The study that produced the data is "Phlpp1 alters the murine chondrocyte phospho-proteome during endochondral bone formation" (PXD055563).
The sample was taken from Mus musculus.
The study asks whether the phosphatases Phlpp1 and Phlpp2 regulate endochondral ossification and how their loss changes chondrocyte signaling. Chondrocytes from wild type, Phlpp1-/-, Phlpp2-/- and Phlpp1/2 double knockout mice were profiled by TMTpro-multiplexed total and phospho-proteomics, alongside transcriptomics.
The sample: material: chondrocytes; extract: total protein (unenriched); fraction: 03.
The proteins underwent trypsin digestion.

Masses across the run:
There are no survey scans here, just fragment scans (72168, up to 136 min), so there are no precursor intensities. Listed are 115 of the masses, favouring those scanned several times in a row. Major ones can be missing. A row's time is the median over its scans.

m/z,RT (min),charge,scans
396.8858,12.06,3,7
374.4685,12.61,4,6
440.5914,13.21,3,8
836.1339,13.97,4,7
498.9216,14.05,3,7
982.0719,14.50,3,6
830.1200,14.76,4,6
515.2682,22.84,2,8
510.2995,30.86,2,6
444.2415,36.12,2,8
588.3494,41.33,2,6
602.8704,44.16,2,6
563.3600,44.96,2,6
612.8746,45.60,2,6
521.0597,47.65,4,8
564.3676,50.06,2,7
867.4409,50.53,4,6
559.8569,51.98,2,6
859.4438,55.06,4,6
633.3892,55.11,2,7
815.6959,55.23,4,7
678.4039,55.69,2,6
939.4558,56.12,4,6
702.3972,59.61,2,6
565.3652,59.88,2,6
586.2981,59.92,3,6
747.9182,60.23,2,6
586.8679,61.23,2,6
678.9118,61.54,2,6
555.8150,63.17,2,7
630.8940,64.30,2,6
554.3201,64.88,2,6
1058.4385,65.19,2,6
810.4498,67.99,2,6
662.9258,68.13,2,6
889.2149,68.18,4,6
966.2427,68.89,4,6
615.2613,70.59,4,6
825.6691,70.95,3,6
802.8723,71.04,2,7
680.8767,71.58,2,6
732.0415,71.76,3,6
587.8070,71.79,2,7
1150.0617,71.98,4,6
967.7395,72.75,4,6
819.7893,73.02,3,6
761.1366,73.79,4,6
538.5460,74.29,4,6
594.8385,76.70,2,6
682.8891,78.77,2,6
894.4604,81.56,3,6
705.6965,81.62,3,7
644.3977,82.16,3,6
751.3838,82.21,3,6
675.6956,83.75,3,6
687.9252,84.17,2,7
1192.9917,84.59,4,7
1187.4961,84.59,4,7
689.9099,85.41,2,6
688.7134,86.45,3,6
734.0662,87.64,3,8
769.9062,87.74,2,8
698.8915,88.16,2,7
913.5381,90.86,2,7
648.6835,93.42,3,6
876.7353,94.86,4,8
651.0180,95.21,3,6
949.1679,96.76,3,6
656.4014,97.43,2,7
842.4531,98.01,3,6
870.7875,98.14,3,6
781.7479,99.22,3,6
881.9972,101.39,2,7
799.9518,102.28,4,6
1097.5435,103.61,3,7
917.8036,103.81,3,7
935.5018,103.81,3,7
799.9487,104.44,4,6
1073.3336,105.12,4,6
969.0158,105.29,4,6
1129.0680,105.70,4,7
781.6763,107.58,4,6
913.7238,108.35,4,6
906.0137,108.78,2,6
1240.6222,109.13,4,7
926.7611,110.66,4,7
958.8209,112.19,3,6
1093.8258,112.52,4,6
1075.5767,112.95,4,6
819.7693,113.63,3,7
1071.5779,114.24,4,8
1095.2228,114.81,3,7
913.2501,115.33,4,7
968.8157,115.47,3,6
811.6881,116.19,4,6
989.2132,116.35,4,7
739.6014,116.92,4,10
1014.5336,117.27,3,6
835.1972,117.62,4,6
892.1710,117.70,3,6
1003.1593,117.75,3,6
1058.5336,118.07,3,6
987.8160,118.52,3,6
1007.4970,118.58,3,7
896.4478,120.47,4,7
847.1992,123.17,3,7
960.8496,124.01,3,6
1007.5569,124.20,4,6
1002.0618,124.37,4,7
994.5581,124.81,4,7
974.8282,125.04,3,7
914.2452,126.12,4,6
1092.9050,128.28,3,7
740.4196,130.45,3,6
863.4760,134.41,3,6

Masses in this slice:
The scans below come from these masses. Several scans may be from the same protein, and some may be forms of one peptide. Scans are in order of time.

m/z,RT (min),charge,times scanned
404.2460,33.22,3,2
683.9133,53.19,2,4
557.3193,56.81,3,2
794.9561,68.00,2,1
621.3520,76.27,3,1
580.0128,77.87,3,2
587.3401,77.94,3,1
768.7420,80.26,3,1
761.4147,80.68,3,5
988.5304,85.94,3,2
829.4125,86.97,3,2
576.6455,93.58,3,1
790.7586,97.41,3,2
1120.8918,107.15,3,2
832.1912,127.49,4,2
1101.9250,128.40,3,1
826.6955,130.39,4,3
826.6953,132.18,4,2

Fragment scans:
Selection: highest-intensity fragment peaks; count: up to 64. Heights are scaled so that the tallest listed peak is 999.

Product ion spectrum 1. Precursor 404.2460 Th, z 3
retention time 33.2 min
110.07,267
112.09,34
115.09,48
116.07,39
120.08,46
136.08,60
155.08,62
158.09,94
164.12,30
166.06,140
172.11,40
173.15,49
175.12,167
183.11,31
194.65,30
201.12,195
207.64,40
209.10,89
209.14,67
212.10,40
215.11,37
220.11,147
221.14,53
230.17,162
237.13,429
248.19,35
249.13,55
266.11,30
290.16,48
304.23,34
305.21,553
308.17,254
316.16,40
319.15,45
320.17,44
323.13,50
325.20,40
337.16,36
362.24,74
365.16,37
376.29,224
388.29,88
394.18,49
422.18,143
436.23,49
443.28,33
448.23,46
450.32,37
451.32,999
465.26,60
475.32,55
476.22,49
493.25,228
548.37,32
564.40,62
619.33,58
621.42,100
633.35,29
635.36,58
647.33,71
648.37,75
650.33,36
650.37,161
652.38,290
Peptide matches:
  VHAQGPGLK(+304.21) (high, 99%)
Annotation:
110.07,267 <immonium H>
112.09,34 <?>
115.09,48 <?>
116.07,39 <?>
120.08,46 <?>
136.08,60 <?>
155.08,62 <?>
158.09,94 <?>
164.12,30 <?>
166.06,140 <?>
172.11,40 <?>
173.15,49 <?>
175.12,167 <?>
183.11,31 <?>
194.65,30 <?>
201.12,195 <?>
207.64,40 <?>
209.10,89 <?>
209.14,67 <a2>
212.10,40 <internal GPG>
215.11,37 <?>
220.11,147 <?>
221.14,53 <?>
230.17,162 <?>
237.13,429 <b2>
248.19,35 <?>
249.13,55 <?>
266.11,30 <?>
290.16,48 <b3-H2O>
304.23,34 <?>
305.21,553 <whole tag>
308.17,254 <b3>
316.16,40 <?>
319.15,45 <?>
320.17,44 <?>
323.13,50 <?>
325.20,40 <?>
337.16,36 <internal HAQ>
362.24,74 <?>
365.16,37 <?>
376.29,224 <?>
388.29,88 <?>
394.18,49 <internal HAQG>
422.18,143 <?>
436.23,49 <b4>
443.28,33 <?>
448.23,46 <?>
450.32,37 <?>
451.32,999 <y1>
465.26,60 <a5>
475.32,55 <?>
476.22,49 <b5-NH3>
493.25,228 <b5>
548.37,32 <?>
564.40,62 <y2>
619.33,58 <a7>
621.42,100 <y3>
633.35,29 <?>
635.36,58 <?>
647.33,71 <b7>
648.37,75 <?>
650.33,36 <?>
650.37,161 <?>
652.38,290 <?>

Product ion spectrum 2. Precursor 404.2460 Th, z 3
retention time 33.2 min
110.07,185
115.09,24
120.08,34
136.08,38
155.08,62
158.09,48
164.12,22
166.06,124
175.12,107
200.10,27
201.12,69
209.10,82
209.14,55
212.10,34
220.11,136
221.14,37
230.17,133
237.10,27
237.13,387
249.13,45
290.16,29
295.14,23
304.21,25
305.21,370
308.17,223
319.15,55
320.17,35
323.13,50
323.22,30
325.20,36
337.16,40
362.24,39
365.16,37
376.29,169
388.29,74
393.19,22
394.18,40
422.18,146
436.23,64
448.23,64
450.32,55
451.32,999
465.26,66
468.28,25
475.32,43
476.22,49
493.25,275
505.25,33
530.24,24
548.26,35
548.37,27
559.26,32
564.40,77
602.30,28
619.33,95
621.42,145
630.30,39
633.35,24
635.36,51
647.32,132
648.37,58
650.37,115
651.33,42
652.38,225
The same precursor as scan 1 and at about the same time. The peaks in common include that scan's b2, b3, b4, b5, b7, y1, y2 and y3.
Peptide matches:
  VHAQGPGLK(+304.21) (high, 99%)
Annotation:
110.07,185 <immonium H>
115.09,24 <?>
120.08,34 <?>
136.08,38 <?>
155.08,62 <internal GP>
158.09,48 <?>
164.12,22 <?>
166.06,124 <?>
175.12,107 <?>
200.10,27 <internal AQ>
201.12,69 <?>
209.10,82 <internal HA>
209.14,55 <a2>
212.10,34 <internal GPG>
220.11,136 <?>
221.14,37 <?>
230.17,133 <?>
237.10,27 <?>
237.13,387 <b2>
249.13,45 <?>
290.16,29 <b3-H2O>
295.14,23 <?>
304.21,25 <?>
305.21,370 <whole tag>
308.17,223 <b3>
319.15,55 <?>
320.17,35 <?>
323.13,50 <?>
323.22,30 <?>
325.20,36 <?>
337.16,40 <internal HAQ>
362.24,39 <?>
365.16,37 <?>
376.29,169 <?>
388.29,74 <?>
393.19,22 <?>
394.18,40 <internal HAQG>
422.18,146 <?>
436.23,64 <b4>
448.23,64 <?>
450.32,55 <?>
451.32,999 <y1>
465.26,66 <a5>
468.28,25 <?>
475.32,43 <?>
476.22,49 <b5-NH3>
493.25,275 <b5>
505.25,33 <?>
530.24,24 <?>
548.26,35 <?>
548.37,27 <?>
559.26,32 <?>
564.40,77 <y2>
602.30,28 <?>
619.33,95 <a7>
621.42,145 <y3>
630.30,39 <b7-NH3>
633.35,24 <?>
635.36,51 <?>
647.32,132 <b7>
648.37,58 <?>
650.37,115 <?>
651.33,42 <?>
652.38,225 <?>

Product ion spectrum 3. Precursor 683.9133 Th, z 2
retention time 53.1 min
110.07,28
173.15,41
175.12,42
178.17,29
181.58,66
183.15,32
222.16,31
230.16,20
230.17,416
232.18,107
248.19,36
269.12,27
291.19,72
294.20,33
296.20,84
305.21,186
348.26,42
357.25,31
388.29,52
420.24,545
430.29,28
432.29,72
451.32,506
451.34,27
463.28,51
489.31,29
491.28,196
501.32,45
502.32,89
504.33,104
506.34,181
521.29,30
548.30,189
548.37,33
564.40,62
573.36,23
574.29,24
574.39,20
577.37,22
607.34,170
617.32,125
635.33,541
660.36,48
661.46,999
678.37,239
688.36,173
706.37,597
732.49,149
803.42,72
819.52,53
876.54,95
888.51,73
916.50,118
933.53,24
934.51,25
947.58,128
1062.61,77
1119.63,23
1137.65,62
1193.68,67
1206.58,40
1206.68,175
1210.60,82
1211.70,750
Peptide matches:
  (+304.21)-DAGSAPLK(+304.21) (high, 99%)
Annotation:
110.07,28 <?>
173.15,41 <?>
175.12,42 <?>
178.17,29 <?>
181.58,66 <?>
183.15,32 <?>
222.16,31 <?>
230.16,20 <?>
230.17,416 <?>
232.18,107 <?>
248.19,36 <?>
269.12,27 <?>
291.19,72 <?>
294.20,33 <?>
296.20,84 <?>
305.21,186 <whole tag>
348.26,42 <?>
357.25,31 <?>
388.29,52 <?>
420.24,545 <b1>
430.29,28 <?>
432.29,72 <?>
451.32,506 <y1>
451.34,27 <?>
463.28,51 <a2>
489.31,29 <?>
491.28,196 <b2>
501.32,45 <?>
502.32,89 <?>
504.33,104 <?>
506.34,181 <?>
521.29,30 <?>
548.30,189 <b3>
548.37,33 <?>
564.40,62 <y2>
573.36,23 <?>
574.29,24 <?>
574.39,20 <?>
577.37,22 <?>
607.34,170 <a4>
617.32,125 <b4-H2O>
635.33,541 <b4>
660.36,48 <?>
661.46,999 <y3>
678.37,239 <a5>
688.36,173 <b5-H2O>
706.37,597 <b5>
732.49,149 <y4>
803.42,72 <b6>
819.52,53 <y5>
876.54,95 <y6>
888.51,73 <a7>
916.50,118 <b7>
933.53,24 <?>
934.51,25 <?>
947.58,128 <y7>
1062.61,77 <?>
1119.63,23 <?>
1137.65,62 <?>
1193.68,67 <?>
1206.58,40 <?>
1206.68,175 <?>
1210.60,82 <?>
1211.70,750 <?>

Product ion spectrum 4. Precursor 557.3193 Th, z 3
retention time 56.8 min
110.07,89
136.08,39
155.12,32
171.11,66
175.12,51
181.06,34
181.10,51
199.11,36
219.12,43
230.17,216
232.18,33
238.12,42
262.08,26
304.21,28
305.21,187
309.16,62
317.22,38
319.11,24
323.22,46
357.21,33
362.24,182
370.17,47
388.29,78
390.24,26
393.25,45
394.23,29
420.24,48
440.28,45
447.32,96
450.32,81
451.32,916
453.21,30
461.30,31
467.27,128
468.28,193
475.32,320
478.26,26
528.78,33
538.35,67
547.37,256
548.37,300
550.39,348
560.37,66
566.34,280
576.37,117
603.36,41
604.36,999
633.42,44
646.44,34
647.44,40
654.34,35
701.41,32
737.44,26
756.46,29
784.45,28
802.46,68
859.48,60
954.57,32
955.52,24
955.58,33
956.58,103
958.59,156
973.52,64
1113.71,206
Peptide matches:
  (+304.21)-GIEPTGNM(+15.99)VK(+304.21) (high, 99%)
Annotation:
110.07,89 <?>
136.08,39 <?>
155.12,32 <?>
171.11,66 <internal PT-CO>
175.12,51 <?>
181.06,34 <?>
181.10,51 <internal PT-H2O>
199.11,36 <internal PT>
219.12,43 <?>
230.17,216 <?>
232.18,33 <?>
238.12,42 <?>
262.08,26 <internal NM(+15.99)>
304.21,28 <?>
305.21,187 <whole tag>
309.16,62 <?>
317.22,38 <?>
319.11,24 <internal GNM(+15.99)>
323.22,46 <?>
357.21,33 <?>
362.24,182 <b1>
370.17,47 <internal PTGN>
388.29,78 <?>
390.24,26 <?>
393.25,45 <?>
394.23,29 <?>
420.24,48 <?>
440.28,45 <?>
447.32,96 <a2>
450.32,81 <?>
451.32,916 <y1>
453.21,30 <?>
461.30,31 <?>
467.27,128 <?>
468.28,193 <?>
475.32,320 <b2>
478.26,26 <?>
528.78,33 <?>
538.35,67 <?>
547.37,256 <?>
548.37,300 <?>
550.39,348 <y2>
560.37,66 <?>
566.34,280 <?>
576.37,117 <a3>
603.36,41 <?>
604.36,999 <b3>
633.42,44 <y3-CH4SO>
646.44,34 <?>
647.44,40 <?>
654.34,35 <?>
701.41,32 <b4>
737.44,26 <?>
756.46,29 <?>
784.45,28 <b5-H2O>
802.46,68 <b5>
859.48,60 <b6>
954.57,32 <?>
955.52,24 <b7-H2O>
955.58,33 <?>
956.58,103 <?>
958.59,156 <?>
973.52,64 <b7>
1113.71,206 <?>

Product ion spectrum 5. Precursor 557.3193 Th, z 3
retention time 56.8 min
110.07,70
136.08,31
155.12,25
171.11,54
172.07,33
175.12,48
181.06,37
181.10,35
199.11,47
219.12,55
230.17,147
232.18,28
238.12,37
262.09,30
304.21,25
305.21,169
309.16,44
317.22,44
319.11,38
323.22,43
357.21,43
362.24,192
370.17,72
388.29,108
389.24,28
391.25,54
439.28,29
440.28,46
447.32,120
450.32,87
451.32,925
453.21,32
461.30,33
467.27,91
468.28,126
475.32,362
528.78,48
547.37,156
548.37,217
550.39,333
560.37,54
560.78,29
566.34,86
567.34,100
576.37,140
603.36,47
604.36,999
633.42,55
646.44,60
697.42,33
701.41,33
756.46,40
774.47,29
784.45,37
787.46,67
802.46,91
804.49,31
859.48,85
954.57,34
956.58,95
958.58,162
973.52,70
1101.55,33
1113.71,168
The same precursor as scan 4 and at about the same time. The peaks in common include that scan's b2, b3, b4, b5, b6, b7, y1 and y2.
Peptide matches:
  (+304.21)-GIEPTGNM(+15.99)VK(+304.21) (high, 99%)
Annotation:
110.07,70 <?>
136.08,31 <?>
155.12,25 <?>
171.11,54 <internal PT-CO>
172.07,33 <internal GN>
175.12,48 <?>
181.06,37 <?>
181.10,35 <internal PT-H2O>
199.11,47 <internal PT>
219.12,55 <?>
230.17,147 <?>
232.18,28 <?>
238.12,37 <?>
262.09,30 <internal NM(+15.99)>
304.21,25 <?>
305.21,169 <whole tag>
309.16,44 <?>
317.22,44 <?>
319.11,38 <internal GNM(+15.99)>
323.22,43 <?>
357.21,43 <?>
362.24,192 <b1>
370.17,72 <internal PTGN>
388.29,108 <?>
389.24,28 <?>
391.25,54 <?>
439.28,29 <?>
440.28,46 <?>
447.32,120 <a2>
450.32,87 <?>
451.32,925 <y1>
453.21,32 <?>
461.30,33 <?>
467.27,91 <?>
468.28,126 <?>
475.32,362 <b2>
528.78,48 <?>
547.37,156 <?>
548.37,217 <?>
550.39,333 <y2>
560.37,54 <?>
560.78,29 <?>
566.34,86 <?>
567.34,100 <?>
576.37,140 <a3>
603.36,47 <?>
604.36,999 <b3>
633.42,55 <y3-CH4SO>
646.44,60 <?>
697.42,33 <y3>
701.41,33 <b4>
756.46,40 <?>
774.47,29 <a5>
784.45,37 <b5-H2O>
787.46,67 <?>
802.46,91 <b5>
804.49,31 <y5-CH4SO>
859.48,85 <b6>
954.57,34 <?>
956.58,95 <?>
958.58,162 <?>
973.52,70 <b7>
1101.55,33 <?>
1113.71,168 <?>

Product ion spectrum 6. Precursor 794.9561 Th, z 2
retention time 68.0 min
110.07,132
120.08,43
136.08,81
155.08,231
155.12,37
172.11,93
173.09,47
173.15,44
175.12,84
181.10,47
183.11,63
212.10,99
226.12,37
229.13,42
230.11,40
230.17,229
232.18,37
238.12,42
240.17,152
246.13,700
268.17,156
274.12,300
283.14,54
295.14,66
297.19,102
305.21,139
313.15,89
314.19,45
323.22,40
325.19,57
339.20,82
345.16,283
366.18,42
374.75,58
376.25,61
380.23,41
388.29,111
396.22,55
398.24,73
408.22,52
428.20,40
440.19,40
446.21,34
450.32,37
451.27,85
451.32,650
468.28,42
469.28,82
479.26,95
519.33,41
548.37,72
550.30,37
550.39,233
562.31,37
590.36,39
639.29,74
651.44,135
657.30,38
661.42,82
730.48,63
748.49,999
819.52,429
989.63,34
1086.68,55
Peptide matches:
  C(+57.02)LATGPGIAPTVK(+304.21) (high, 99%)
Annotation:
110.07,132 <?>
120.08,43 <?>
136.08,81 <?>
155.08,231 <internal GP>
155.12,37 <?>
172.11,93 <?>
173.09,47 <internal AT>
173.15,44 <?>
175.12,84 <?>
181.10,47 <?>
183.11,63 <?>
212.10,99 <internal GPG>
226.12,37 <?>
229.13,42 <?>
230.11,40 <internal ATG>
230.17,229 <?>
232.18,37 <?>
238.12,42 <?>
240.17,152 <?>
246.13,700 <a2>
268.17,156 <internal PGI>
274.12,300 <b2>
283.14,54 <?>
295.14,66 <?>
297.19,102 <?>
305.21,139 <whole tag>
313.15,89 <internal TGPG>
314.19,45 <?>
323.22,40 <?>
325.19,57 <internal GPGI>
339.20,82 <internal PGIA>
345.16,283 <b3>
366.18,42 <?>
374.75,58 <?>
376.25,61 <?>
380.23,41 <?>
388.29,111 <?>
396.22,55 <?>
398.24,73 <?>
408.22,52 <?>
428.20,40 <b4-H2O>
440.19,40 <?>
446.21,34 <b4>
450.32,37 <?>
451.27,85 <?>
451.32,650 <y1>
468.28,42 <?>
469.28,82 <?>
479.26,95 <?>
519.33,41 <?>
548.37,72 <?>
550.30,37 <?>
550.39,233 <y2>
562.31,37 <?>
590.36,39 <?>
639.29,74 <b7-H2O>
651.44,135 <y3>
657.30,38 <b7>
661.42,82 <?>
730.48,63 <y4-H2O>
748.49,999 <y4>
819.52,429 <y5>
989.63,34 <y7>
1086.68,55 <y8>

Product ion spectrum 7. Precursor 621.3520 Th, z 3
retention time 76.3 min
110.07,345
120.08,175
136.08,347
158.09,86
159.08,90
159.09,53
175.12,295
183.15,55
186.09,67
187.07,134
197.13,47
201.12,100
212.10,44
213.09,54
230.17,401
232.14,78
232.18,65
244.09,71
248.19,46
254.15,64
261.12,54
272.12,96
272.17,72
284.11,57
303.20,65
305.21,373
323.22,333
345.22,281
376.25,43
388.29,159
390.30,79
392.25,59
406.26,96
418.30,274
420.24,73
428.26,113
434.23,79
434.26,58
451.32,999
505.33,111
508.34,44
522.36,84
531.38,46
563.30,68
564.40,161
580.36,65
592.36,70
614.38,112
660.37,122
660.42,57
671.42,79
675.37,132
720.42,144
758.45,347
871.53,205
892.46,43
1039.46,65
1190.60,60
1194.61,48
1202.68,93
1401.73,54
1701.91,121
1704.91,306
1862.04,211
Peptide matches:
  (+304.21)-RIGNLQTDLSDGLR (fairly high, 90%)
Annotation:
110.07,345 <?>
120.08,175 <?>
136.08,347 <?>
158.09,86 <y1-NH3>
159.08,90 <?>
159.09,53 <?>
175.12,295 <y1>
183.15,55 <?>
186.09,67 <?>
187.07,134 <?>
197.13,47 <?>
201.12,100 <?>
212.10,44 <?>
213.09,54 <?>
230.17,401 <?>
232.14,78 <?>
232.18,65 <?>
244.09,71 <?>
248.19,46 <?>
254.15,64 <?>
261.12,54 <?>
272.12,96 <?>
272.17,72 <?>
284.11,57 <?>
303.20,65 <?>
305.21,373 <whole tag>
323.22,333 <?>
345.22,281 <y3>
376.25,43 <?>
388.29,159 <?>
390.30,79 <?>
392.25,59 <?>
406.26,96 <?>
418.30,274 <?>
420.24,73 <?>
428.26,113 <?>
434.23,79 <?>
434.26,58 <?>
451.32,999 <?>
505.33,111 <?>
508.34,44 <?>
522.36,84 <?>
531.38,46 <?>
563.30,68 <?>
564.40,161 <?>
580.36,65 <?>
592.36,70 <?>
614.38,112 <?>
660.37,122 <y6>
660.42,57 <?>
671.42,79 <?>
675.37,132 <?>
720.42,144 <?>
758.45,347 <?>
871.53,205 <?>
892.46,43 <?>
1039.46,65 <?>
1190.60,60 <?>
1194.61,48 <?>
1202.68,93 <b8>
1401.73,54 <y13>
1701.91,121 <?>
1704.91,306 <?>
1862.04,211 <parent>

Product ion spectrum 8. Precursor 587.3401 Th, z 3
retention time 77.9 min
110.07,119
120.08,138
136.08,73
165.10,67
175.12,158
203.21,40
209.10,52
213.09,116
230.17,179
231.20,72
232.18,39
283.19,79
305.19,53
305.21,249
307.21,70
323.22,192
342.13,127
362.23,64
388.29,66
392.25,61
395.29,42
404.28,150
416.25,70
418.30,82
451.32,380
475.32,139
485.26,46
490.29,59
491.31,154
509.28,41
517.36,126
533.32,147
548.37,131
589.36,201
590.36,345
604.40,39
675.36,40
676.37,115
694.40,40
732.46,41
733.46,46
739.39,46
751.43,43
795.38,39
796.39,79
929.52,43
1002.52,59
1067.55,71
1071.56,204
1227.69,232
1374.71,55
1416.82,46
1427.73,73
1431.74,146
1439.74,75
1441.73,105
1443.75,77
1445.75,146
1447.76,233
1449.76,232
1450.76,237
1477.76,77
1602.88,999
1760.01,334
Peptide matches: none found

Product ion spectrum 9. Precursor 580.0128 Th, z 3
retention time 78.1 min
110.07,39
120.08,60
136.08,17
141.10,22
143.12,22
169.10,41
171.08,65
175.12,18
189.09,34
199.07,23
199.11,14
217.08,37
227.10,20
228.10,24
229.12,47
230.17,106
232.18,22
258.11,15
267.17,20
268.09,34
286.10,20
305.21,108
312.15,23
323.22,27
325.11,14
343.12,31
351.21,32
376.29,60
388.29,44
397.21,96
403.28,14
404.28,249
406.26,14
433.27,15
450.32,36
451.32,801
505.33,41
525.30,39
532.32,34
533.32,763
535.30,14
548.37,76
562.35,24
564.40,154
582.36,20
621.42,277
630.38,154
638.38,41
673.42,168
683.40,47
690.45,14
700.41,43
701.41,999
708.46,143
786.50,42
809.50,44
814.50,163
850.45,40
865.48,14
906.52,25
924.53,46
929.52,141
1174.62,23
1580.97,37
Peptide matches:
  (+304.21)-VEPAIDTSGIK(+304.21) (high, 99%)
Annotation:
110.07,39 <?>
120.08,60 <?>
136.08,17 <?>
141.10,22 <internal PA-CO>
143.12,22 <?>
169.10,41 <internal PA>
171.08,65 <internal TS-H2O>
175.12,18 <?>
189.09,34 <internal TS>
199.07,23 <internal DT-H2O>
199.11,14 <internal EP-CO>
217.08,37 <internal DT>
227.10,20 <internal EP>
228.10,24 <?>
229.12,47 <internal ID>
230.17,106 <?>
232.18,22 <?>
258.11,15 <?>
267.17,20 <?>
268.09,34 <?>
286.10,20 <?>
305.21,108 <whole tag>
312.15,23 <?>
323.22,27 <?>
325.11,14 <?>
343.12,31 <?>
351.21,32 <?>
376.29,60 <a1>
388.29,44 <?>
397.21,96 <internal PAID>
403.28,14 <?>
404.28,249 <b1>
406.26,14 <?>
433.27,15 <?>
450.32,36 <?>
451.32,801 <y1>
505.33,41 <a2>
525.30,39 <?>
532.32,34 <?>
533.32,763 <b2>
535.30,14 <?>
548.37,76 <?>
562.35,24 <?>
564.40,154 <y2>
582.36,20 <?>
621.42,277 <y3>
630.38,154 <b3>
638.38,41 <?>
673.42,168 <a4>
683.40,47 <b4-H2O>
690.45,14 <y4-H2O>
700.41,43 <?>
701.41,999 <b4>
708.46,143 <y4>
786.50,42 <a5>
809.50,44 <y5>
814.50,163 <b5>
850.45,40 <?>
865.48,14 <?>
906.52,25 <y6-H2O>
924.53,46 <y6>
929.52,141 <b6>
1174.62,23 <b9>
1580.97,37 <?>

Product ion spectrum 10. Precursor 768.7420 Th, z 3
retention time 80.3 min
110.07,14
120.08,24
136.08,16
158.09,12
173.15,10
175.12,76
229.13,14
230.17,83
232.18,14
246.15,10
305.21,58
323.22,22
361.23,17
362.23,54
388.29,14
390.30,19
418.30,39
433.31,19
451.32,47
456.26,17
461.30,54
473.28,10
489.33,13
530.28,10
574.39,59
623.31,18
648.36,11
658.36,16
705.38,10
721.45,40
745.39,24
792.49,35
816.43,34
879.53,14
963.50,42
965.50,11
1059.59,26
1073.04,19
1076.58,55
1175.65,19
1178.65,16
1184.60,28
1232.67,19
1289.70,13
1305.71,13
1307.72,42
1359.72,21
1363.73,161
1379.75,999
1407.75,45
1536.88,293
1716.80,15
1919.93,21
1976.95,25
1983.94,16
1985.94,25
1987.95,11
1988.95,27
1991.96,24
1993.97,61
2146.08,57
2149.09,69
Peptide matches:
  (+304.21)-GAGTGGLGLTVEGPC(+57.02)EAK(+304.21) plus a sodium ion in place of a proton (+21.982 Da), site not determined (low, 40%)
Annotation:
110.07,14 <?>
120.08,24 <?>
136.08,16 <?>
158.09,12 <?>
173.15,10 <?>
175.12,76 <?>
229.13,14 <?>
230.17,83 <?>
232.18,14 <?>
246.15,10 <?>
305.21,58 <whole tag>
323.22,22 <?>
361.23,17 <?>
362.23,54 <b1>
388.29,14 <?>
390.30,19 <?>
418.30,39 <?>
433.31,19 <y1-H2O>
451.32,47 <y1>
456.26,17 <?>
461.30,54 <?>
473.28,10 <?>
489.33,13 <?>
530.28,10 <?>
574.39,59 <?>
623.31,18 <?>
648.36,11 <b5>
658.36,16 <?>
705.38,10 <b6>
721.45,40 <?>
745.39,24 <?>
792.49,35 <?>
816.43,34 <?>
879.53,14 <?>
963.50,42 <?>
965.50,11 <y6>
1059.59,26 <?>
1073.04,19 <?>
1076.58,55 <?>
1175.65,19 <?>
1178.65,16 <?>
1184.60,28 <?>
1232.67,19 <?>
1289.70,13 <?>
1305.71,13 <?>
1307.72,42 <?>
1359.72,21 <?>
1363.73,161 <?>
1379.75,999 <?>
1407.75,45 <?>
1536.88,293 <?>
1716.80,15 <?>
1919.93,21 <?>
1976.95,25 <?>
1983.94,16 <?>
1985.94,25 <?>
1987.95,11 <?>
1988.95,27 <?>
1991.96,24 <?>
1993.97,61 <?>
2146.08,57 <?>
2149.09,69 <?>

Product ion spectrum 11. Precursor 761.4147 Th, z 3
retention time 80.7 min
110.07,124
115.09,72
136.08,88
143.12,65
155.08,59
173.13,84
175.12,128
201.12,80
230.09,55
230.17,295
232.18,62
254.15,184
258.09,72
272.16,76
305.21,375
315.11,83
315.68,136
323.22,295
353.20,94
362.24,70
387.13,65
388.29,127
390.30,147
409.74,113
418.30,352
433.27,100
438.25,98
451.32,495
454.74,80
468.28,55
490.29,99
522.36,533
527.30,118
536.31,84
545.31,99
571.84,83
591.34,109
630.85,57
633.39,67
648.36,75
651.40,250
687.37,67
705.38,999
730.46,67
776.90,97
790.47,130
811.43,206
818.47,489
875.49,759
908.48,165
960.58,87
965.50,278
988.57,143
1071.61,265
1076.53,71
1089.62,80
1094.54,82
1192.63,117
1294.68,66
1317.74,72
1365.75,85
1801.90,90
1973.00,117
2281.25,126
Peptide matches:
  (+304.21)-GAGTGGLGLTVEGPC(+57.02)EAK(+304.21) (high, 99%)
Annotation:
110.07,124 <?>
115.09,72 <?>
136.08,88 <?>
143.12,65 <?>
155.08,59 <internal GP>
173.13,84 <internal TV-CO>
175.12,128 <?>
201.12,80 <internal TV>
230.09,55 <internal PC(+57.02)-CO>
230.17,295 <?>
232.18,62 <?>
254.15,184 <internal GLT-H2O>
258.09,72 <internal PC(+57.02)>
272.16,76 <internal GLT>
305.21,375 <whole tag>
315.11,83 <internal GPC(+57.02)>
315.68,136 <?>
323.22,295 <?>
353.20,94 <?>
362.24,70 <b1>
387.13,65 <internal PC(+57.02)E>
388.29,127 <?>
390.30,147 <?>
409.74,113 <?>
418.30,352 <?>
433.27,100 <b2>
438.25,98 <?>
451.32,495 <y1>
454.74,80 <y5²⁺>
468.28,55 <?>
490.29,99 <b3>
522.36,533 <y2>
527.30,118 <?>
536.31,84 <?>
545.31,99 <?>
571.84,83 <?>
591.34,109 <b4>
630.85,57 <?>
633.39,67 <y3-H2O>
648.36,75 <b5>
651.40,250 <y3>
687.37,67 <b6-H2O>
705.38,999 <b6>
730.46,67 <?>
776.90,97 <?>
790.47,130 <a7>
811.43,206 <y4>
818.47,489 <b7>
875.49,759 <b8>
908.48,165 <y5>
960.58,87 <a9>
965.50,278 <y6>
988.57,143 <b9>
1071.61,265 <b10-H2O>
1076.53,71 <y7-H2O>
1089.62,80 <b10>
1094.54,82 <y7>
1192.63,117 <?>
1294.68,66 <?>
1317.74,72 <b12>
1365.75,85 <?>
1801.90,90 <?>
1973.00,117 <?>
2281.25,126 <?>

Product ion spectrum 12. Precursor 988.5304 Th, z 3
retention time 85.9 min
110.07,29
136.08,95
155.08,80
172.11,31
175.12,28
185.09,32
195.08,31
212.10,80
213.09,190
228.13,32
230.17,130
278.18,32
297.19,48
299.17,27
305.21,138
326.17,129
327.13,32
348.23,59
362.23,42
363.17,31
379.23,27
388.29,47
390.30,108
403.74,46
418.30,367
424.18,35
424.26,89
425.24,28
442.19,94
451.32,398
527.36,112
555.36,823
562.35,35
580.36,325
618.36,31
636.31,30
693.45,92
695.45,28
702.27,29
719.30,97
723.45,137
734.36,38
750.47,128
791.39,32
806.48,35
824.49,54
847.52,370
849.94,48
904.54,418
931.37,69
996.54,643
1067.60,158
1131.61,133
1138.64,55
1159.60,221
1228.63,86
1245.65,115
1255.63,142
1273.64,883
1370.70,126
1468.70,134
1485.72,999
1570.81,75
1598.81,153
Peptide matches:
  (+304.21)-IHPATGDYNPDLVQAYGPGLEK(+304.21) (high, 99%)
Annotation:
110.07,29 <immonium H>
136.08,95 <immonium Y>
155.08,80 <internal GP>
172.11,31 <?>
175.12,28 <?>
185.09,32 <internal PD-CO>
195.08,31 <?>
212.10,80 <internal NP>
213.09,190 <internal PD>
228.13,32 <internal VQ>
230.17,130 <?>
278.18,32 <b2²⁺>
297.19,48 <?>
299.17,27 <internal VQA>
305.21,138 <whole tag>
326.17,129 <internal PDL>
327.13,32 <internal NPD>
348.23,59 <?>
362.23,42 <b4²⁺>
363.17,31 <internal QAY>
379.23,27 <?>
388.29,47 <?>
390.30,108 <a1>
403.74,46 <b5-H2O²⁺>
418.30,367 <b1>
424.18,35 <?>
424.26,89 <y5²⁺>
425.24,28 <internal PDLV>
442.19,94 <internal PATGD>
451.32,398 <y1>
527.36,112 <a2>
555.36,823 <b2>
562.35,35 <y2-H2O>
580.36,325 <y2>
618.36,31 <?>
636.31,30 <?>
693.45,92 <y3>
695.45,28 <a4>
702.27,29 <?>
719.30,97 <?>
723.45,137 <b4>
734.36,38 <b11-H2O²⁺>
750.47,128 <y4>
791.39,32 <b12-NH3²⁺>
806.48,35 <b5-H2O>
824.49,54 <b5>
847.52,370 <y5>
849.94,48 <?>
904.54,418 <y6>
931.37,69 <?>
996.54,643 <b7>
1067.60,158 <y7>
1131.61,133 <a8>
1138.64,55 <y8>
1159.60,221 <b8>
1228.63,86 <?>
1245.65,115 <a9>
1255.63,142 <b9-H2O>
1273.64,883 <b9>
1370.70,126 <b10>
1468.70,134 <b11-NH3>
1485.72,999 <b11>
1570.81,75 <a12>
1598.81,153 <b12>

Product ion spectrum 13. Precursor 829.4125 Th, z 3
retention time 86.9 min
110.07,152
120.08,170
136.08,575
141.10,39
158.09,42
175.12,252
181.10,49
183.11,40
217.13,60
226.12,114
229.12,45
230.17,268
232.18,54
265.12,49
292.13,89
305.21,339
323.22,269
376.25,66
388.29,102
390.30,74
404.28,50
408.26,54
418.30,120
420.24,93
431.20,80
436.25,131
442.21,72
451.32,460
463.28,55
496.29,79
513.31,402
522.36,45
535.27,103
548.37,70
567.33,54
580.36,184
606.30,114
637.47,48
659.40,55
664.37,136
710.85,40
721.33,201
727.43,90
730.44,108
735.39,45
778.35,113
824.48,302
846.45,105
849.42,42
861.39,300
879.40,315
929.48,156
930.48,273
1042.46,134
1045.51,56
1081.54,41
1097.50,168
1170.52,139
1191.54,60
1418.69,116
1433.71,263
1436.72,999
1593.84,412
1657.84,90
Peptide matches:
  (+304.21)-DN(+0.98)ADGTYQVEYTPFEK(+304.21) (high, 99%)
Annotation:
110.07,152 <?>
120.08,170 <immonium F>
136.08,575 <immonium Y>
141.10,39 <?>
158.09,42 <?>
175.12,252 <?>
181.10,49 <?>
183.11,40 <?>
217.13,60 <?>
226.12,114 <?>
229.12,45 <?>
230.17,268 <?>
232.18,54 <?>
265.12,49 <?>
292.13,89 <?>
305.21,339 <whole tag>
323.22,269 <?>
376.25,66 <?>
388.29,102 <?>
390.30,74 <?>
404.28,50 <?>
408.26,54 <?>
418.30,120 <?>
420.24,93 <b1>
431.20,80 <?>
436.25,131 <?>
442.21,72 <?>
451.32,460 <y1>
463.28,55 <?>
496.29,79 <?>
513.31,402 <?>
522.36,45 <?>
535.27,103 <b2>
548.37,70 <?>
567.33,54 <?>
580.36,184 <y2>
606.30,114 <b3>
637.47,48 <?>
659.40,55 <?>
664.37,136 <?>
710.85,40 <?>
721.33,201 <b4>
727.43,90 <y3>
730.44,108 <?>
735.39,45 <?>
778.35,113 <b5>
824.48,302 <y4>
846.45,105 <?>
849.42,42 <?>
861.39,300 <b6-H2O>
879.40,315 <b6>
929.48,156 <?>
930.48,273 <?>
1042.46,134 <b7>
1045.51,56 <?>
1081.54,41 <?>
1097.50,168 <?>
1170.52,139 <b8>
1191.54,60 <?>
1418.69,116 <?>
1433.71,263 <?>
1436.72,999 <?>
1593.84,412 <?>
1657.84,90 <?>

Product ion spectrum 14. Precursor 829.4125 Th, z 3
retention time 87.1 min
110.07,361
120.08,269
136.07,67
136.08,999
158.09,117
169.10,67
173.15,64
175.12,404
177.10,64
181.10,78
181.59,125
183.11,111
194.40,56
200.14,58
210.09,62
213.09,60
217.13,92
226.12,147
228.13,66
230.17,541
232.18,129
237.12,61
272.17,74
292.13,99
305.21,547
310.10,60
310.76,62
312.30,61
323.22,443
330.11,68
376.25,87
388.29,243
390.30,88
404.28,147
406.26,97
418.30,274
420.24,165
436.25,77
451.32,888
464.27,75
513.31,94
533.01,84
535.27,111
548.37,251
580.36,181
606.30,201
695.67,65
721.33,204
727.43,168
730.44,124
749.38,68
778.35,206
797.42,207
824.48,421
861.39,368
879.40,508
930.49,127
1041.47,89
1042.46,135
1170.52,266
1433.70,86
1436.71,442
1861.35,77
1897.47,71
Same precursor as scan 13 and at about the same time. Recurring here: that scan's b5, b6, b7, b8, y1, y2, y3 and y4.
Peptide matches:
  (+304.21)-DN(+0.98)ADGTYQVEYTPFEK(+304.21) (high, 99%)
Annotation:
110.07,361 <?>
120.08,269 <immonium F>
136.07,67 <?>
136.08,999 <immonium Y>
158.09,117 <?>
169.10,67 <?>
173.15,64 <?>
175.12,404 <?>
177.10,64 <?>
181.10,78 <?>
181.59,125 <?>
183.11,111 <?>
194.40,56 <?>
200.14,58 <internal QV-CO>
210.09,62 <?>
213.09,60 <?>
217.13,92 <?>
226.12,147 <?>
228.13,66 <internal QV>
230.17,541 <?>
232.18,129 <?>
237.12,61 <?>
272.17,74 <?>
292.13,99 <internal YQ>
305.21,547 <whole tag>
310.10,60 <?>
310.76,62 <?>
312.30,61 <?>
323.22,443 <?>
330.11,68 <?>
376.25,87 <?>
388.29,243 <?>
390.30,88 <?>
404.28,147 <?>
406.26,97 <?>
418.30,274 <?>
420.24,165 <b1>
436.25,77 <?>
451.32,888 <y1>
464.27,75 <?>
513.31,94 <?>
533.01,84 <?>
535.27,111 <b2>
548.37,251 <?>
580.36,181 <y2>
606.30,201 <b3>
695.67,65 <?>
721.33,204 <b4>
727.43,168 <y3>
730.44,124 <?>
749.38,68 <?>
778.35,206 <b5>
797.42,207 <?>
824.48,421 <y4>
861.39,368 <b6-H2O>
879.40,508 <b6>
930.49,127 <?>
1041.47,89 <?>
1042.46,135 <b7>
1170.52,266 <b8>
1433.70,86 <?>
1436.71,442 <?>
1861.35,77 <?>
1897.47,71 <?>

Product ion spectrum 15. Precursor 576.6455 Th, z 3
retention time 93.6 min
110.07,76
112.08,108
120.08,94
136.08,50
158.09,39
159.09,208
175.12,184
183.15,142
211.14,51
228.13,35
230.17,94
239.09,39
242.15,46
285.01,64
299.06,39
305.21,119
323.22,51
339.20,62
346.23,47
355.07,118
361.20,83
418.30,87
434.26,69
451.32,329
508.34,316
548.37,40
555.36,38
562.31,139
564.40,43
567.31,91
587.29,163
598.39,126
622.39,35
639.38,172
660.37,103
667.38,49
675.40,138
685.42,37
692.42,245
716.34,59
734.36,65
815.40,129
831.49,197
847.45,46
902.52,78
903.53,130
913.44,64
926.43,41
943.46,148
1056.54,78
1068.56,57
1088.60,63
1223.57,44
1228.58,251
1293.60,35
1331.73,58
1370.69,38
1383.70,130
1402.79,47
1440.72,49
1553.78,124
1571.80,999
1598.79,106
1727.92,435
Peptide matches:
  (+304.21)-IGNLQTDLSDGLR with a sodium ion in place of a proton (+21.982 Da) (unlocalised) (low, 40%)
Annotation:
110.07,76 <?>
112.08,108 <?>
120.08,94 <?>
136.08,50 <?>
158.09,39 <y1-NH3>
159.09,208 <?>
175.12,184 <y1>
183.15,142 <?>
211.14,51 <?>
228.13,35 <?>
230.17,94 <?>
239.09,39 <?>
242.15,46 <?>
285.01,64 <?>
299.06,39 <?>
305.21,119 <whole tag>
323.22,51 <?>
339.20,62 <?>
346.23,47 <?>
355.07,118 <?>
361.20,83 <?>
418.30,87 <b1>
434.26,69 <?>
451.32,329 <?>
508.34,316 <?>
548.37,40 <?>
555.36,38 <?>
562.31,139 <?>
564.40,43 <?>
567.31,91 <?>
587.29,163 <?>
598.39,126 <?>
622.39,35 <?>
639.38,172 <?>
660.37,103 <y6>
667.38,49 <?>
675.40,138 <?>
685.42,37 <b4-NH3>
692.42,245 <?>
716.34,59 <?>
734.36,65 <?>
815.40,129 <?>
831.49,197 <?>
847.45,46 <?>
902.52,78 <?>
903.53,130 <?>
913.44,64 <?>
926.43,41 <?>
943.46,148 <?>
1056.54,78 <?>
1068.56,57 <b7>
1088.60,63 <?>
1223.57,44 <?>
1228.58,251 <?>
1293.60,35 <y12-NH3>
1331.73,58 <?>
1370.69,38 <?>
1383.70,130 <b10>
1402.79,47 <?>
1440.72,49 <b11>
1553.78,124 <?>
1571.80,999 <?>
1598.79,106 <?>
1727.92,435 <parent>

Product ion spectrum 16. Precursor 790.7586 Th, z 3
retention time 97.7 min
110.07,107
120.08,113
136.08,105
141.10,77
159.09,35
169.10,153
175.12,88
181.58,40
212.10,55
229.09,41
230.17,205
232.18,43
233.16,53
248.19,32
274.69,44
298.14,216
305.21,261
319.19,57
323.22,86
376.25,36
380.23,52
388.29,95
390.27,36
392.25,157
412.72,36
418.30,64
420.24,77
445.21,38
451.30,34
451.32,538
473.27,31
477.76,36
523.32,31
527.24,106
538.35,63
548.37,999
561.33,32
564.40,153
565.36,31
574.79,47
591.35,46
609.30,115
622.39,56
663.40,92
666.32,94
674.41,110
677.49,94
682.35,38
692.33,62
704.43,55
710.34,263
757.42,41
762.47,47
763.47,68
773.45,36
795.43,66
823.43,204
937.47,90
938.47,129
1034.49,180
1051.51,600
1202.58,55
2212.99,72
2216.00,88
Peptide matches:
  (+304.21)-SGC(+57.02)TINNPAEFIVDPK(+304.21) (high, 99%)
Annotation:
110.07,107 <?>
120.08,113 <immonium F>
136.08,105 <?>
141.10,77 <internal PA-CO>
159.09,35 <?>
169.10,153 <internal PA>
175.12,88 <?>
181.58,40 <?>
212.10,55 <internal NP>
229.09,41 <internal NN>
230.17,205 <?>
232.18,43 <?>
233.16,53 <?>
248.19,32 <?>
274.69,44 <y2²⁺>
298.14,216 <internal PAE>
305.21,261 <whole tag>
319.19,57 <?>
323.22,86 <?>
376.25,36 <?>
380.23,52 <?>
388.29,95 <?>
390.27,36 <?>
392.25,157 <b1>
412.72,36 <?>
418.30,64 <?>
420.24,77 <?>
445.21,38 <internal PAEF>
451.30,34 <?>
451.32,538 <y1>
473.27,31 <?>
477.76,36 <?>
523.32,31 <?>
527.24,106 <?>
538.35,63 <?>
548.37,999 <y2>
561.33,32 <?>
564.40,153 <?>
565.36,31 <?>
574.79,47 <?>
591.35,46 <?>
609.30,115 <b3>
622.39,56 <?>
663.40,92 <y3>
666.32,94 <?>
674.41,110 <?>
677.49,94 <?>
682.35,38 <a4>
692.33,62 <b4-H2O>
704.43,55 <?>
710.34,263 <b4>
757.42,41 <?>
762.47,47 <y4>
763.47,68 <?>
773.45,36 <?>
795.43,66 <a5>
823.43,204 <b5>
937.47,90 <b6>
938.47,129 <?>
1034.49,180 <b7-NH3>
1051.51,600 <b7>
1202.58,55 <b9-NH3>
2212.99,72 <?>
2216.00,88 <?>

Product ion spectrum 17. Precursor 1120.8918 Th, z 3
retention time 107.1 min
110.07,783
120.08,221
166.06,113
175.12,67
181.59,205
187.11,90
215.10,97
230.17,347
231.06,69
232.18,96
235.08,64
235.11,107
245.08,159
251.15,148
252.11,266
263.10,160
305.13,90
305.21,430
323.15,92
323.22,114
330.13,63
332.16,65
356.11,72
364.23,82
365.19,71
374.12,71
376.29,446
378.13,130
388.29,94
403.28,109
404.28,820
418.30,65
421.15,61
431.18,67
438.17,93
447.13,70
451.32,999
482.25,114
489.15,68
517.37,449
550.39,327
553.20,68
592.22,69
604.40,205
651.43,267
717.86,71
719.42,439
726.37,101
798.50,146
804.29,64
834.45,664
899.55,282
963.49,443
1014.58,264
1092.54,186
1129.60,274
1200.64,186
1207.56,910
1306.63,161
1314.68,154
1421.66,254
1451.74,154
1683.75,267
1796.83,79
Peptide matches:
  (+304.21)-VLSDDEEDVDFDIIHNAN(+0.98)DTFTVK(+304.21) (high, 99%)
Annotation:
110.07,783 <immonium H>
120.08,221 <immonium F>
166.06,113 <?>
175.12,67 <?>
181.59,205 <?>
187.11,90 <internal DV-CO>
215.10,97 <internal DV>
230.17,347 <?>
231.06,69 <internal DD>
232.18,96 <?>
235.08,64 <?>
235.11,107 <internal DF-CO>
245.08,159 <internal DE>
251.15,148 <internal IH>
252.11,266 <internal HN>
263.10,160 <internal DF>
305.13,90 <?>
305.21,430 <whole tag>
323.15,92 <internal HNA>
323.22,114 <?>
330.13,63 <internal DVD>
332.16,65 <?>
356.11,72 <internal DEE-H2O>
364.23,82 <internal IIH>
365.19,71 <internal IHN>
374.12,71 <internal DEE>
376.29,446 <a1>
378.13,130 <internal DFD>
388.29,94 <?>
403.28,109 <?>
404.28,820 <b1>
418.30,65 <?>
421.15,61 <?>
431.18,67 <internal LSDD>
438.17,93 <internal HNAN(+0.98)>
447.13,70 <internal SDDE>
451.32,999 <y1>
482.25,114 <?>
489.15,68 <internal DDEE>
517.37,449 <b2>
550.39,327 <y2>
553.20,68 <?>
592.22,69 <?>
604.40,205 <b3>
651.43,267 <y3>
717.86,71 <y10-NH3²⁺>
719.42,439 <b4>
726.37,101 <y10²⁺>
798.50,146 <y4>
804.29,64 <?>
834.45,664 <b5>
899.55,282 <y5>
963.49,443 <b6>
1014.58,264 <y6>
1092.54,186 <b7>
1129.60,274 <y7>
1200.64,186 <y8>
1207.56,910 <b8>
1306.63,161 <b9>
1314.68,154 <y9>
1421.66,254 <b10>
1451.74,154 <y10>
1683.75,267 <b12>
1796.83,79 <b13>

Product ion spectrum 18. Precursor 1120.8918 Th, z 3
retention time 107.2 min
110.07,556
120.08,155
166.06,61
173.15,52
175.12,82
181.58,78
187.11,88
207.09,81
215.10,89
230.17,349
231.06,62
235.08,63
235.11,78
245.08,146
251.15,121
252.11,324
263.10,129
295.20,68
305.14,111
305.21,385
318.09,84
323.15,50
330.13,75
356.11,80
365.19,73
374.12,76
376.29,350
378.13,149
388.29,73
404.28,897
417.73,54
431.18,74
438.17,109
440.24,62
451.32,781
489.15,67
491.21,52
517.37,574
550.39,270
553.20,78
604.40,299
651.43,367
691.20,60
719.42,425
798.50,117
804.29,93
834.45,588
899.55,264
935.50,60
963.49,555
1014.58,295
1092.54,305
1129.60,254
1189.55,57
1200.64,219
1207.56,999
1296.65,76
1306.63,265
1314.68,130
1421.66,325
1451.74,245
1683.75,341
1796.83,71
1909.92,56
The same precursor as scan 17 and at about the same time. Shared peaks include scan 17's y3, y4, y5, y6, y7, y8, y9 and y10.
Peptide matches:
  (+304.21)-VLSDDEEDVDFDIIHNAN(+0.98)DTFTVK(+304.21) (high, 99%)
Annotation:
110.07,556 <immonium H>
120.08,155 <immonium F>
166.06,61 <?>
173.15,52 <?>
175.12,82 <?>
181.58,78 <?>
187.11,88 <internal DV-CO>
207.09,81 <?>
215.10,89 <internal DV>
230.17,349 <?>
231.06,62 <internal DD>
235.08,63 <?>
235.11,78 <internal DF-CO>
245.08,146 <internal DE>
251.15,121 <internal IH>
252.11,324 <internal HN>
263.10,129 <internal DF>
295.20,68 <?>
305.14,111 <?>
305.21,385 <whole tag>
318.09,84 <internal SDD>
323.15,50 <internal HNA>
330.13,75 <internal DVD>
356.11,80 <internal DEE-H2O>
365.19,73 <internal IHN>
374.12,76 <internal DEE>
376.29,350 <a1>
378.13,149 <internal DFD>
388.29,73 <?>
404.28,897 <b1>
417.73,54 <?>
431.18,74 <internal LSDD>
438.17,109 <internal HNAN(+0.98)>
440.24,62 <?>
451.32,781 <y1>
489.15,67 <internal DDEE>
491.21,52 <internal DFDI>
517.37,574 <b2>
550.39,270 <y2>
553.20,78 <?>
604.40,299 <b3>
651.43,367 <y3>
691.20,60 <?>
719.42,425 <b4>
798.50,117 <y4>
804.29,93 <?>
834.45,588 <b5>
899.55,264 <y5>
935.50,60 <a6>
963.49,555 <b6>
1014.58,295 <y6>
1092.54,305 <b7>
1129.60,254 <y7>
1189.55,57 <b8-H2O>
1200.64,219 <y8>
1207.56,999 <b8>
1296.65,76 <?>
1306.63,265 <b9>
1314.68,130 <y9>
1421.66,325 <b10>
1451.74,245 <y10>
1683.75,341 <b12>
1796.83,71 <b13>
1909.92,56 <b14>

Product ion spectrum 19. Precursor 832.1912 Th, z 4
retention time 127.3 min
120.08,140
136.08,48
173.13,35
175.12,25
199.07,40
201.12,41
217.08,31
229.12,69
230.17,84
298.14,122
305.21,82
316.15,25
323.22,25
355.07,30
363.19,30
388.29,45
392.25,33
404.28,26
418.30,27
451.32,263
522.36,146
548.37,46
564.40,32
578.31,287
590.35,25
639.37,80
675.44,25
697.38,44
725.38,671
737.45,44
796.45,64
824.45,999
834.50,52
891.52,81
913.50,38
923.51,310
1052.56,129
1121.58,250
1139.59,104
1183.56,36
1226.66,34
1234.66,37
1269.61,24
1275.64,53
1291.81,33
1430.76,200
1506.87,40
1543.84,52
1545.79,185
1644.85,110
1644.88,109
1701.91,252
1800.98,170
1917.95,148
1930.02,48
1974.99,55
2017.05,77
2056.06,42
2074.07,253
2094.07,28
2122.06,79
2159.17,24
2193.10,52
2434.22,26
Peptide matches: unassigned

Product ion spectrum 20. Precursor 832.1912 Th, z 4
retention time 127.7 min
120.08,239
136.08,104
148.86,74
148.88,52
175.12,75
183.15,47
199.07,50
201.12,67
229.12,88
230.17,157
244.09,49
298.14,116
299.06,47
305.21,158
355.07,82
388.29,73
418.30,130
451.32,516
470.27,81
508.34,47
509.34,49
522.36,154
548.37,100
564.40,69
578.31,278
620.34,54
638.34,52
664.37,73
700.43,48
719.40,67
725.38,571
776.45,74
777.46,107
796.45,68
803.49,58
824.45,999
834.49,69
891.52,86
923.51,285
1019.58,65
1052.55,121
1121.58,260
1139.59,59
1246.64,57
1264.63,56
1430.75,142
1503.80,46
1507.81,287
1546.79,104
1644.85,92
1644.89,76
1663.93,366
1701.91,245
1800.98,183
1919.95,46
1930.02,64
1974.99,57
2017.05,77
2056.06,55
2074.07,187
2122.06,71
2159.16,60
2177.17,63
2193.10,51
Peptide matches: unassigned

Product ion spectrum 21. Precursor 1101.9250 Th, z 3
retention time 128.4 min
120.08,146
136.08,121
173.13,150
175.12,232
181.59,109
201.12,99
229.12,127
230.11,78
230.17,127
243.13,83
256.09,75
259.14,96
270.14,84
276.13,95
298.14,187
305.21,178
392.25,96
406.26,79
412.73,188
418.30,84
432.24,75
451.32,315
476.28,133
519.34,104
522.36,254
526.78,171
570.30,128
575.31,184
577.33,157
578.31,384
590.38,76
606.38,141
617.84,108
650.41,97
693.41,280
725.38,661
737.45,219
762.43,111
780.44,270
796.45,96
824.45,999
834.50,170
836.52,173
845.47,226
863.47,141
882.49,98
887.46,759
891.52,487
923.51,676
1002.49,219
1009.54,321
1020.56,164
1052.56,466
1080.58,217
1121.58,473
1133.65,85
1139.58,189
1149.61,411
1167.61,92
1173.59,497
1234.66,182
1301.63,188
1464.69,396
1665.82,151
Peptide matches:
  (+304.21)-SADFVVESIGSEVGTLGFAIEGPSQAK(+304.21) (high, 99%)
Annotation:
120.08,146 <immonium F>
136.08,121 <?>
173.13,150 <internal SI-CO>
175.12,232 <?>
181.59,109 <?>
201.12,99 <internal SI>
229.12,127 <internal VE>
230.11,78 <?>
230.17,127 <?>
243.13,83 <internal IE>
256.09,75 <?>
259.14,96 <?>
270.14,84 <?>
276.13,95 <internal GFA>
298.14,187 <?>
305.21,178 <whole tag>
392.25,96 <b1>
406.26,79 <?>
412.73,188 <?>
418.30,84 <?>
432.24,75 <?>
451.32,315 <y1>
476.28,133 <?>
519.34,104 <?>
522.36,254 <y2>
526.78,171 <?>
570.30,128 <?>
575.31,184 <?>
577.33,157 <?>
578.31,384 <b3>
590.38,76 <?>
606.38,141 <?>
617.84,108 <?>
650.41,97 <y3>
693.41,280 <?>
725.38,661 <b4>
737.45,219 <y4>
762.43,111 <?>
780.44,270 <?>
796.45,96 <a5>
824.45,999 <b5>
834.50,170 <y5>
836.52,173 <?>
845.47,226 <?>
863.47,141 <?>
882.49,98 <?>
887.46,759 <?>
891.52,487 <y6>
923.51,676 <b6>
1002.49,219 <?>
1009.54,321 <?>
1020.56,164 <y7>
1052.56,466 <b7>
1080.58,217 <?>
1121.58,473 <b8-H2O>
1133.65,85 <y8>
1139.58,189 <b8>
1149.61,411 <?>
1167.61,92 <?>
1173.59,497 <?>
1234.66,182 <b9-H2O>
1301.63,188 <?>
1464.69,396 <?>
1665.82,151 <?>
Likely co-fragmented peptide: (+304.21)-TLSSSTQASIEIDSLYEGIDFYTSITR (3+), giving y1 175.12, y4 476.28, b2 519.34, y5 577.33, b3 606.38, b4 693.41, b5 780.44, y7 887.46, y8 1002.49, b7 1009.54, b8 1080.58, b9 1167.61, y11 1301.63, y12 1464.69

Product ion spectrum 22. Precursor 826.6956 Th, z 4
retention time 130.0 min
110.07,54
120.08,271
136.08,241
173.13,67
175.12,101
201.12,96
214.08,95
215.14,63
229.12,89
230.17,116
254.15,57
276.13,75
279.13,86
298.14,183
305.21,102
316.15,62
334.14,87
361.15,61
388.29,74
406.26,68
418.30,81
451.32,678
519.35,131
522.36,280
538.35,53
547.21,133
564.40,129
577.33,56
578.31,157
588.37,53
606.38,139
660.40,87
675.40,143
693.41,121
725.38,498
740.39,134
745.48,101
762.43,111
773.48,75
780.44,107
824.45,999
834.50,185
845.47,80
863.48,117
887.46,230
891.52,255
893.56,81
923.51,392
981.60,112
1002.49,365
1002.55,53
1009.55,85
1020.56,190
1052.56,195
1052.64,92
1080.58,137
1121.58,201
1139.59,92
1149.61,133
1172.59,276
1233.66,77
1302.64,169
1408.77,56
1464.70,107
Same neutral mass as scan 21, at another charge, but 2 min later. Shared peaks include scan 21's b6, b7, b8, y1, y2, y5, y6 and y7.
Peptide matches:
  (+304.21)-SADFVVESIGSEVGTLGFAIEGPSQAK(+304.21) (fairly high, 90%)
Annotation:
110.07,54 <?>
120.08,271 <immonium F>
136.08,241 <?>
173.13,67 <internal SI-CO>
175.12,101 <?>
201.12,96 <internal SI>
214.08,95 <?>
215.14,63 <internal TL>
229.12,89 <internal VE>
230.17,116 <?>
254.15,57 <?>
276.13,75 <internal GFA>
279.13,86 <?>
298.14,183 <internal VES-H2O>
305.21,102 <whole tag>
316.15,62 <internal VES>
334.14,87 <internal ADF>
361.15,61 <?>
388.29,74 <?>
406.26,68 <?>
418.30,81 <?>
451.32,678 <y1>
519.35,131 <?>
522.36,280 <y2>
538.35,53 <?>
547.21,133 <?>
564.40,129 <?>
577.33,56 <?>
578.31,157 <b3>
588.37,53 <?>
606.38,139 <?>
660.40,87 <?>
675.40,143 <?>
693.41,121 <?>
725.38,498 <b4>
740.39,134 <?>
745.48,101 <?>
762.43,111 <?>
773.48,75 <?>
780.44,107 <?>
824.45,999 <b5>
834.50,185 <y5>
845.47,80 <?>
863.48,117 <?>
887.46,230 <?>
891.52,255 <y6>
893.56,81 <?>
923.51,392 <b6>
981.60,112 <?>
1002.49,365 <?>
1002.55,53 <y7-H2O>
1009.55,85 <?>
1020.56,190 <y7>
1052.56,195 <b7>
1052.64,92 <?>
1080.58,137 <?>
1121.58,201 <b8-H2O>
1139.59,92 <b8>
1149.61,133 <?>
1172.59,276 <?>
1233.66,77 <?>
1302.64,169 <?>
1408.77,56 <y11>
1464.70,107 <?>
Likely co-fragmented peptide: (+304.21)-TLSSSTQASIEIDSLYEGIDFYTSITR (4+), giving y1 175.12, b2 519.35, y5 577.33, b3 606.38, b4 693.41, y6 740.39, b5 780.44, y7 887.46, y8 1002.49, b7 1009.55, b8 1080.58, y10 1172.59, y12 1464.70

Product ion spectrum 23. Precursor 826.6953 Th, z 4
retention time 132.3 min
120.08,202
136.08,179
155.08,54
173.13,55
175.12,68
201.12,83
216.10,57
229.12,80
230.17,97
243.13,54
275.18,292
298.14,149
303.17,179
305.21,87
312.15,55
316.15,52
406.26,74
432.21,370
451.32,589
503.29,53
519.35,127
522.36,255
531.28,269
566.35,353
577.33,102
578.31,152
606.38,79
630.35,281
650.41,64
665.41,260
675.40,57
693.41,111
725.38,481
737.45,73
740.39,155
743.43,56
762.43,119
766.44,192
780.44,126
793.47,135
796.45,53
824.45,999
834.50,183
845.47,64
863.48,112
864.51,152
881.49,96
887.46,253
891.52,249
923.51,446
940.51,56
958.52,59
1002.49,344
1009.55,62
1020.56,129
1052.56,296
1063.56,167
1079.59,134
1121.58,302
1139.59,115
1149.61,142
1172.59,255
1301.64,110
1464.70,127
The same neutral mass as scan 21, in a different charge state, but 4 min later. The peaks in common include that scan's b8, y1, y2, y3, y4, y5, y6 and y7.
Peptide matches:
  (+304.21)-SADFVVESIGSEVGTLGFAIEGPSQAK(+304.21) (high, 99%)
Annotation:
120.08,202 <immonium F>
136.08,179 <?>
155.08,54 <internal GP>
173.13,55 <internal SI-CO>
175.12,68 <?>
201.12,83 <internal SI>
216.10,57 <internal SQ>
229.12,80 <internal VE>
230.17,97 <?>
243.13,54 <internal IE>
275.18,292 <?>
298.14,149 <internal VES-H2O>
303.17,179 <?>
305.21,87 <whole tag>
312.15,55 <?>
316.15,52 <internal VES>
406.26,74 <?>
432.21,370 <?>
451.32,589 <y1>
503.29,53 <?>
519.35,127 <?>
522.36,255 <y2>
531.28,269 <?>
566.35,353 <?>
577.33,102 <?>
578.31,152 <b3>
606.38,79 <?>
630.35,281 <?>
650.41,64 <y3>
665.41,260 <?>
675.40,57 <?>
693.41,111 <?>
725.38,481 <b4>
737.45,73 <y4>
740.39,155 <?>
743.43,56 <?>
762.43,119 <?>
766.44,192 <?>
780.44,126 <?>
793.47,135 <?>
796.45,53 <a5>
824.45,999 <b5>
834.50,183 <y5>
845.47,64 <?>
863.48,112 <?>
864.51,152 <?>
881.49,96 <y15-NH3²⁺>
887.46,253 <?>
891.52,249 <y6>
923.51,446 <b6>
940.51,56 <?>
958.52,59 <?>
1002.49,344 <?>
1009.55,62 <?>
1020.56,129 <y7>
1052.56,296 <b7>
1063.56,167 <?>
1079.59,134 <?>
1121.58,302 <b8-H2O>
1139.59,115 <b8>
1149.61,142 <?>
1172.59,255 <?>
1301.64,110 <?>
1464.70,127 <?>

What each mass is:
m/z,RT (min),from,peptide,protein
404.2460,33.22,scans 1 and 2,VHAQGPGLK(+304.21),Flnb
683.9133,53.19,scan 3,(+304.21)-DAGSAPLK(+304.21),Flnb
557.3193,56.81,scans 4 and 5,(+304.21)-GIEPTGNM(+15.99)VK(+304.21),Flnb (or a close relative)
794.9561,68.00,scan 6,C(+57.02)LATGPGIAPTVK(+304.21),Flnb
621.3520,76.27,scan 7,(+304.21)-RIGNLQTDLSDGLR,Flnb
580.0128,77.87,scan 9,(+304.21)-VEPAIDTSGIK(+304.21),Flnb
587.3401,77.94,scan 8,not assigned,-
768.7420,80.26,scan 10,(+304.21)-GAGTGGLGLTVEGPC(+57.02)EAK(+304.21) with a sodium ion in place of a proton (+21.982 Da); the site is not settled (only a guess),"Flnb (or a close relative), if the peptide is right"
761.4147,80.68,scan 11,(+304.21)-GAGTGGLGLTVEGPC(+57.02)EAK(+304.21),Flnb (or a close relative)
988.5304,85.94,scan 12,(+304.21)-IHPATGDYNPDLVQAYGPGLEK(+304.21),Flnb
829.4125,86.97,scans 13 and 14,(+304.21)-DN(+0.98)ADGTYQVEYTPFEK(+304.21),Flnb
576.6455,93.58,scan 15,"(+304.21)-IGNLQTDLSDGLR, carrying a sodium ion in place of a proton (+21.982 Da) at an undetermined site (only a guess)","Flnb, if the peptide is right"
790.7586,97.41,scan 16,(+304.21)-SGC(+57.02)TINNPAEFIVDPK(+304.21),Flnb
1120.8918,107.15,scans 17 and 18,(+304.21)-VLSDDEEDVDFDIIHNAN(+0.98)DTFTVK(+304.21),Flnb
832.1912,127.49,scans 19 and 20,not assigned,-
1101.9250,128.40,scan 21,(+304.21)-SADFVVESIGSEVGTLGFAIEGPSQAK(+304.21),Flnb
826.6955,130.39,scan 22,(+304.21)-SADFVVESIGSEVGTLGFAIEGPSQAK(+304.21),Flnb
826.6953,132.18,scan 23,(+304.21)-SADFVVESIGSEVGTLGFAIEGPSQAK(+304.21),Flnb

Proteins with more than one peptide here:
- Scans 1, 2, 3, 4, 5, 6, 7, 9, 11, 12, 13, 14, 16, 17, 18, 21, 22 and 23: 12 peptides of Filamin-B (Flnb, Q80X90). These scans cover residues 36-49, 263-272, 567-593, 636-681, 787-810, 1067-1084, 1222-1232, 1284-1299, 1331-1339 and 1617-1629 of its 2602 residues. 2 of the peptides could also come from a close relative. Scans 10 and 15 may belong here too.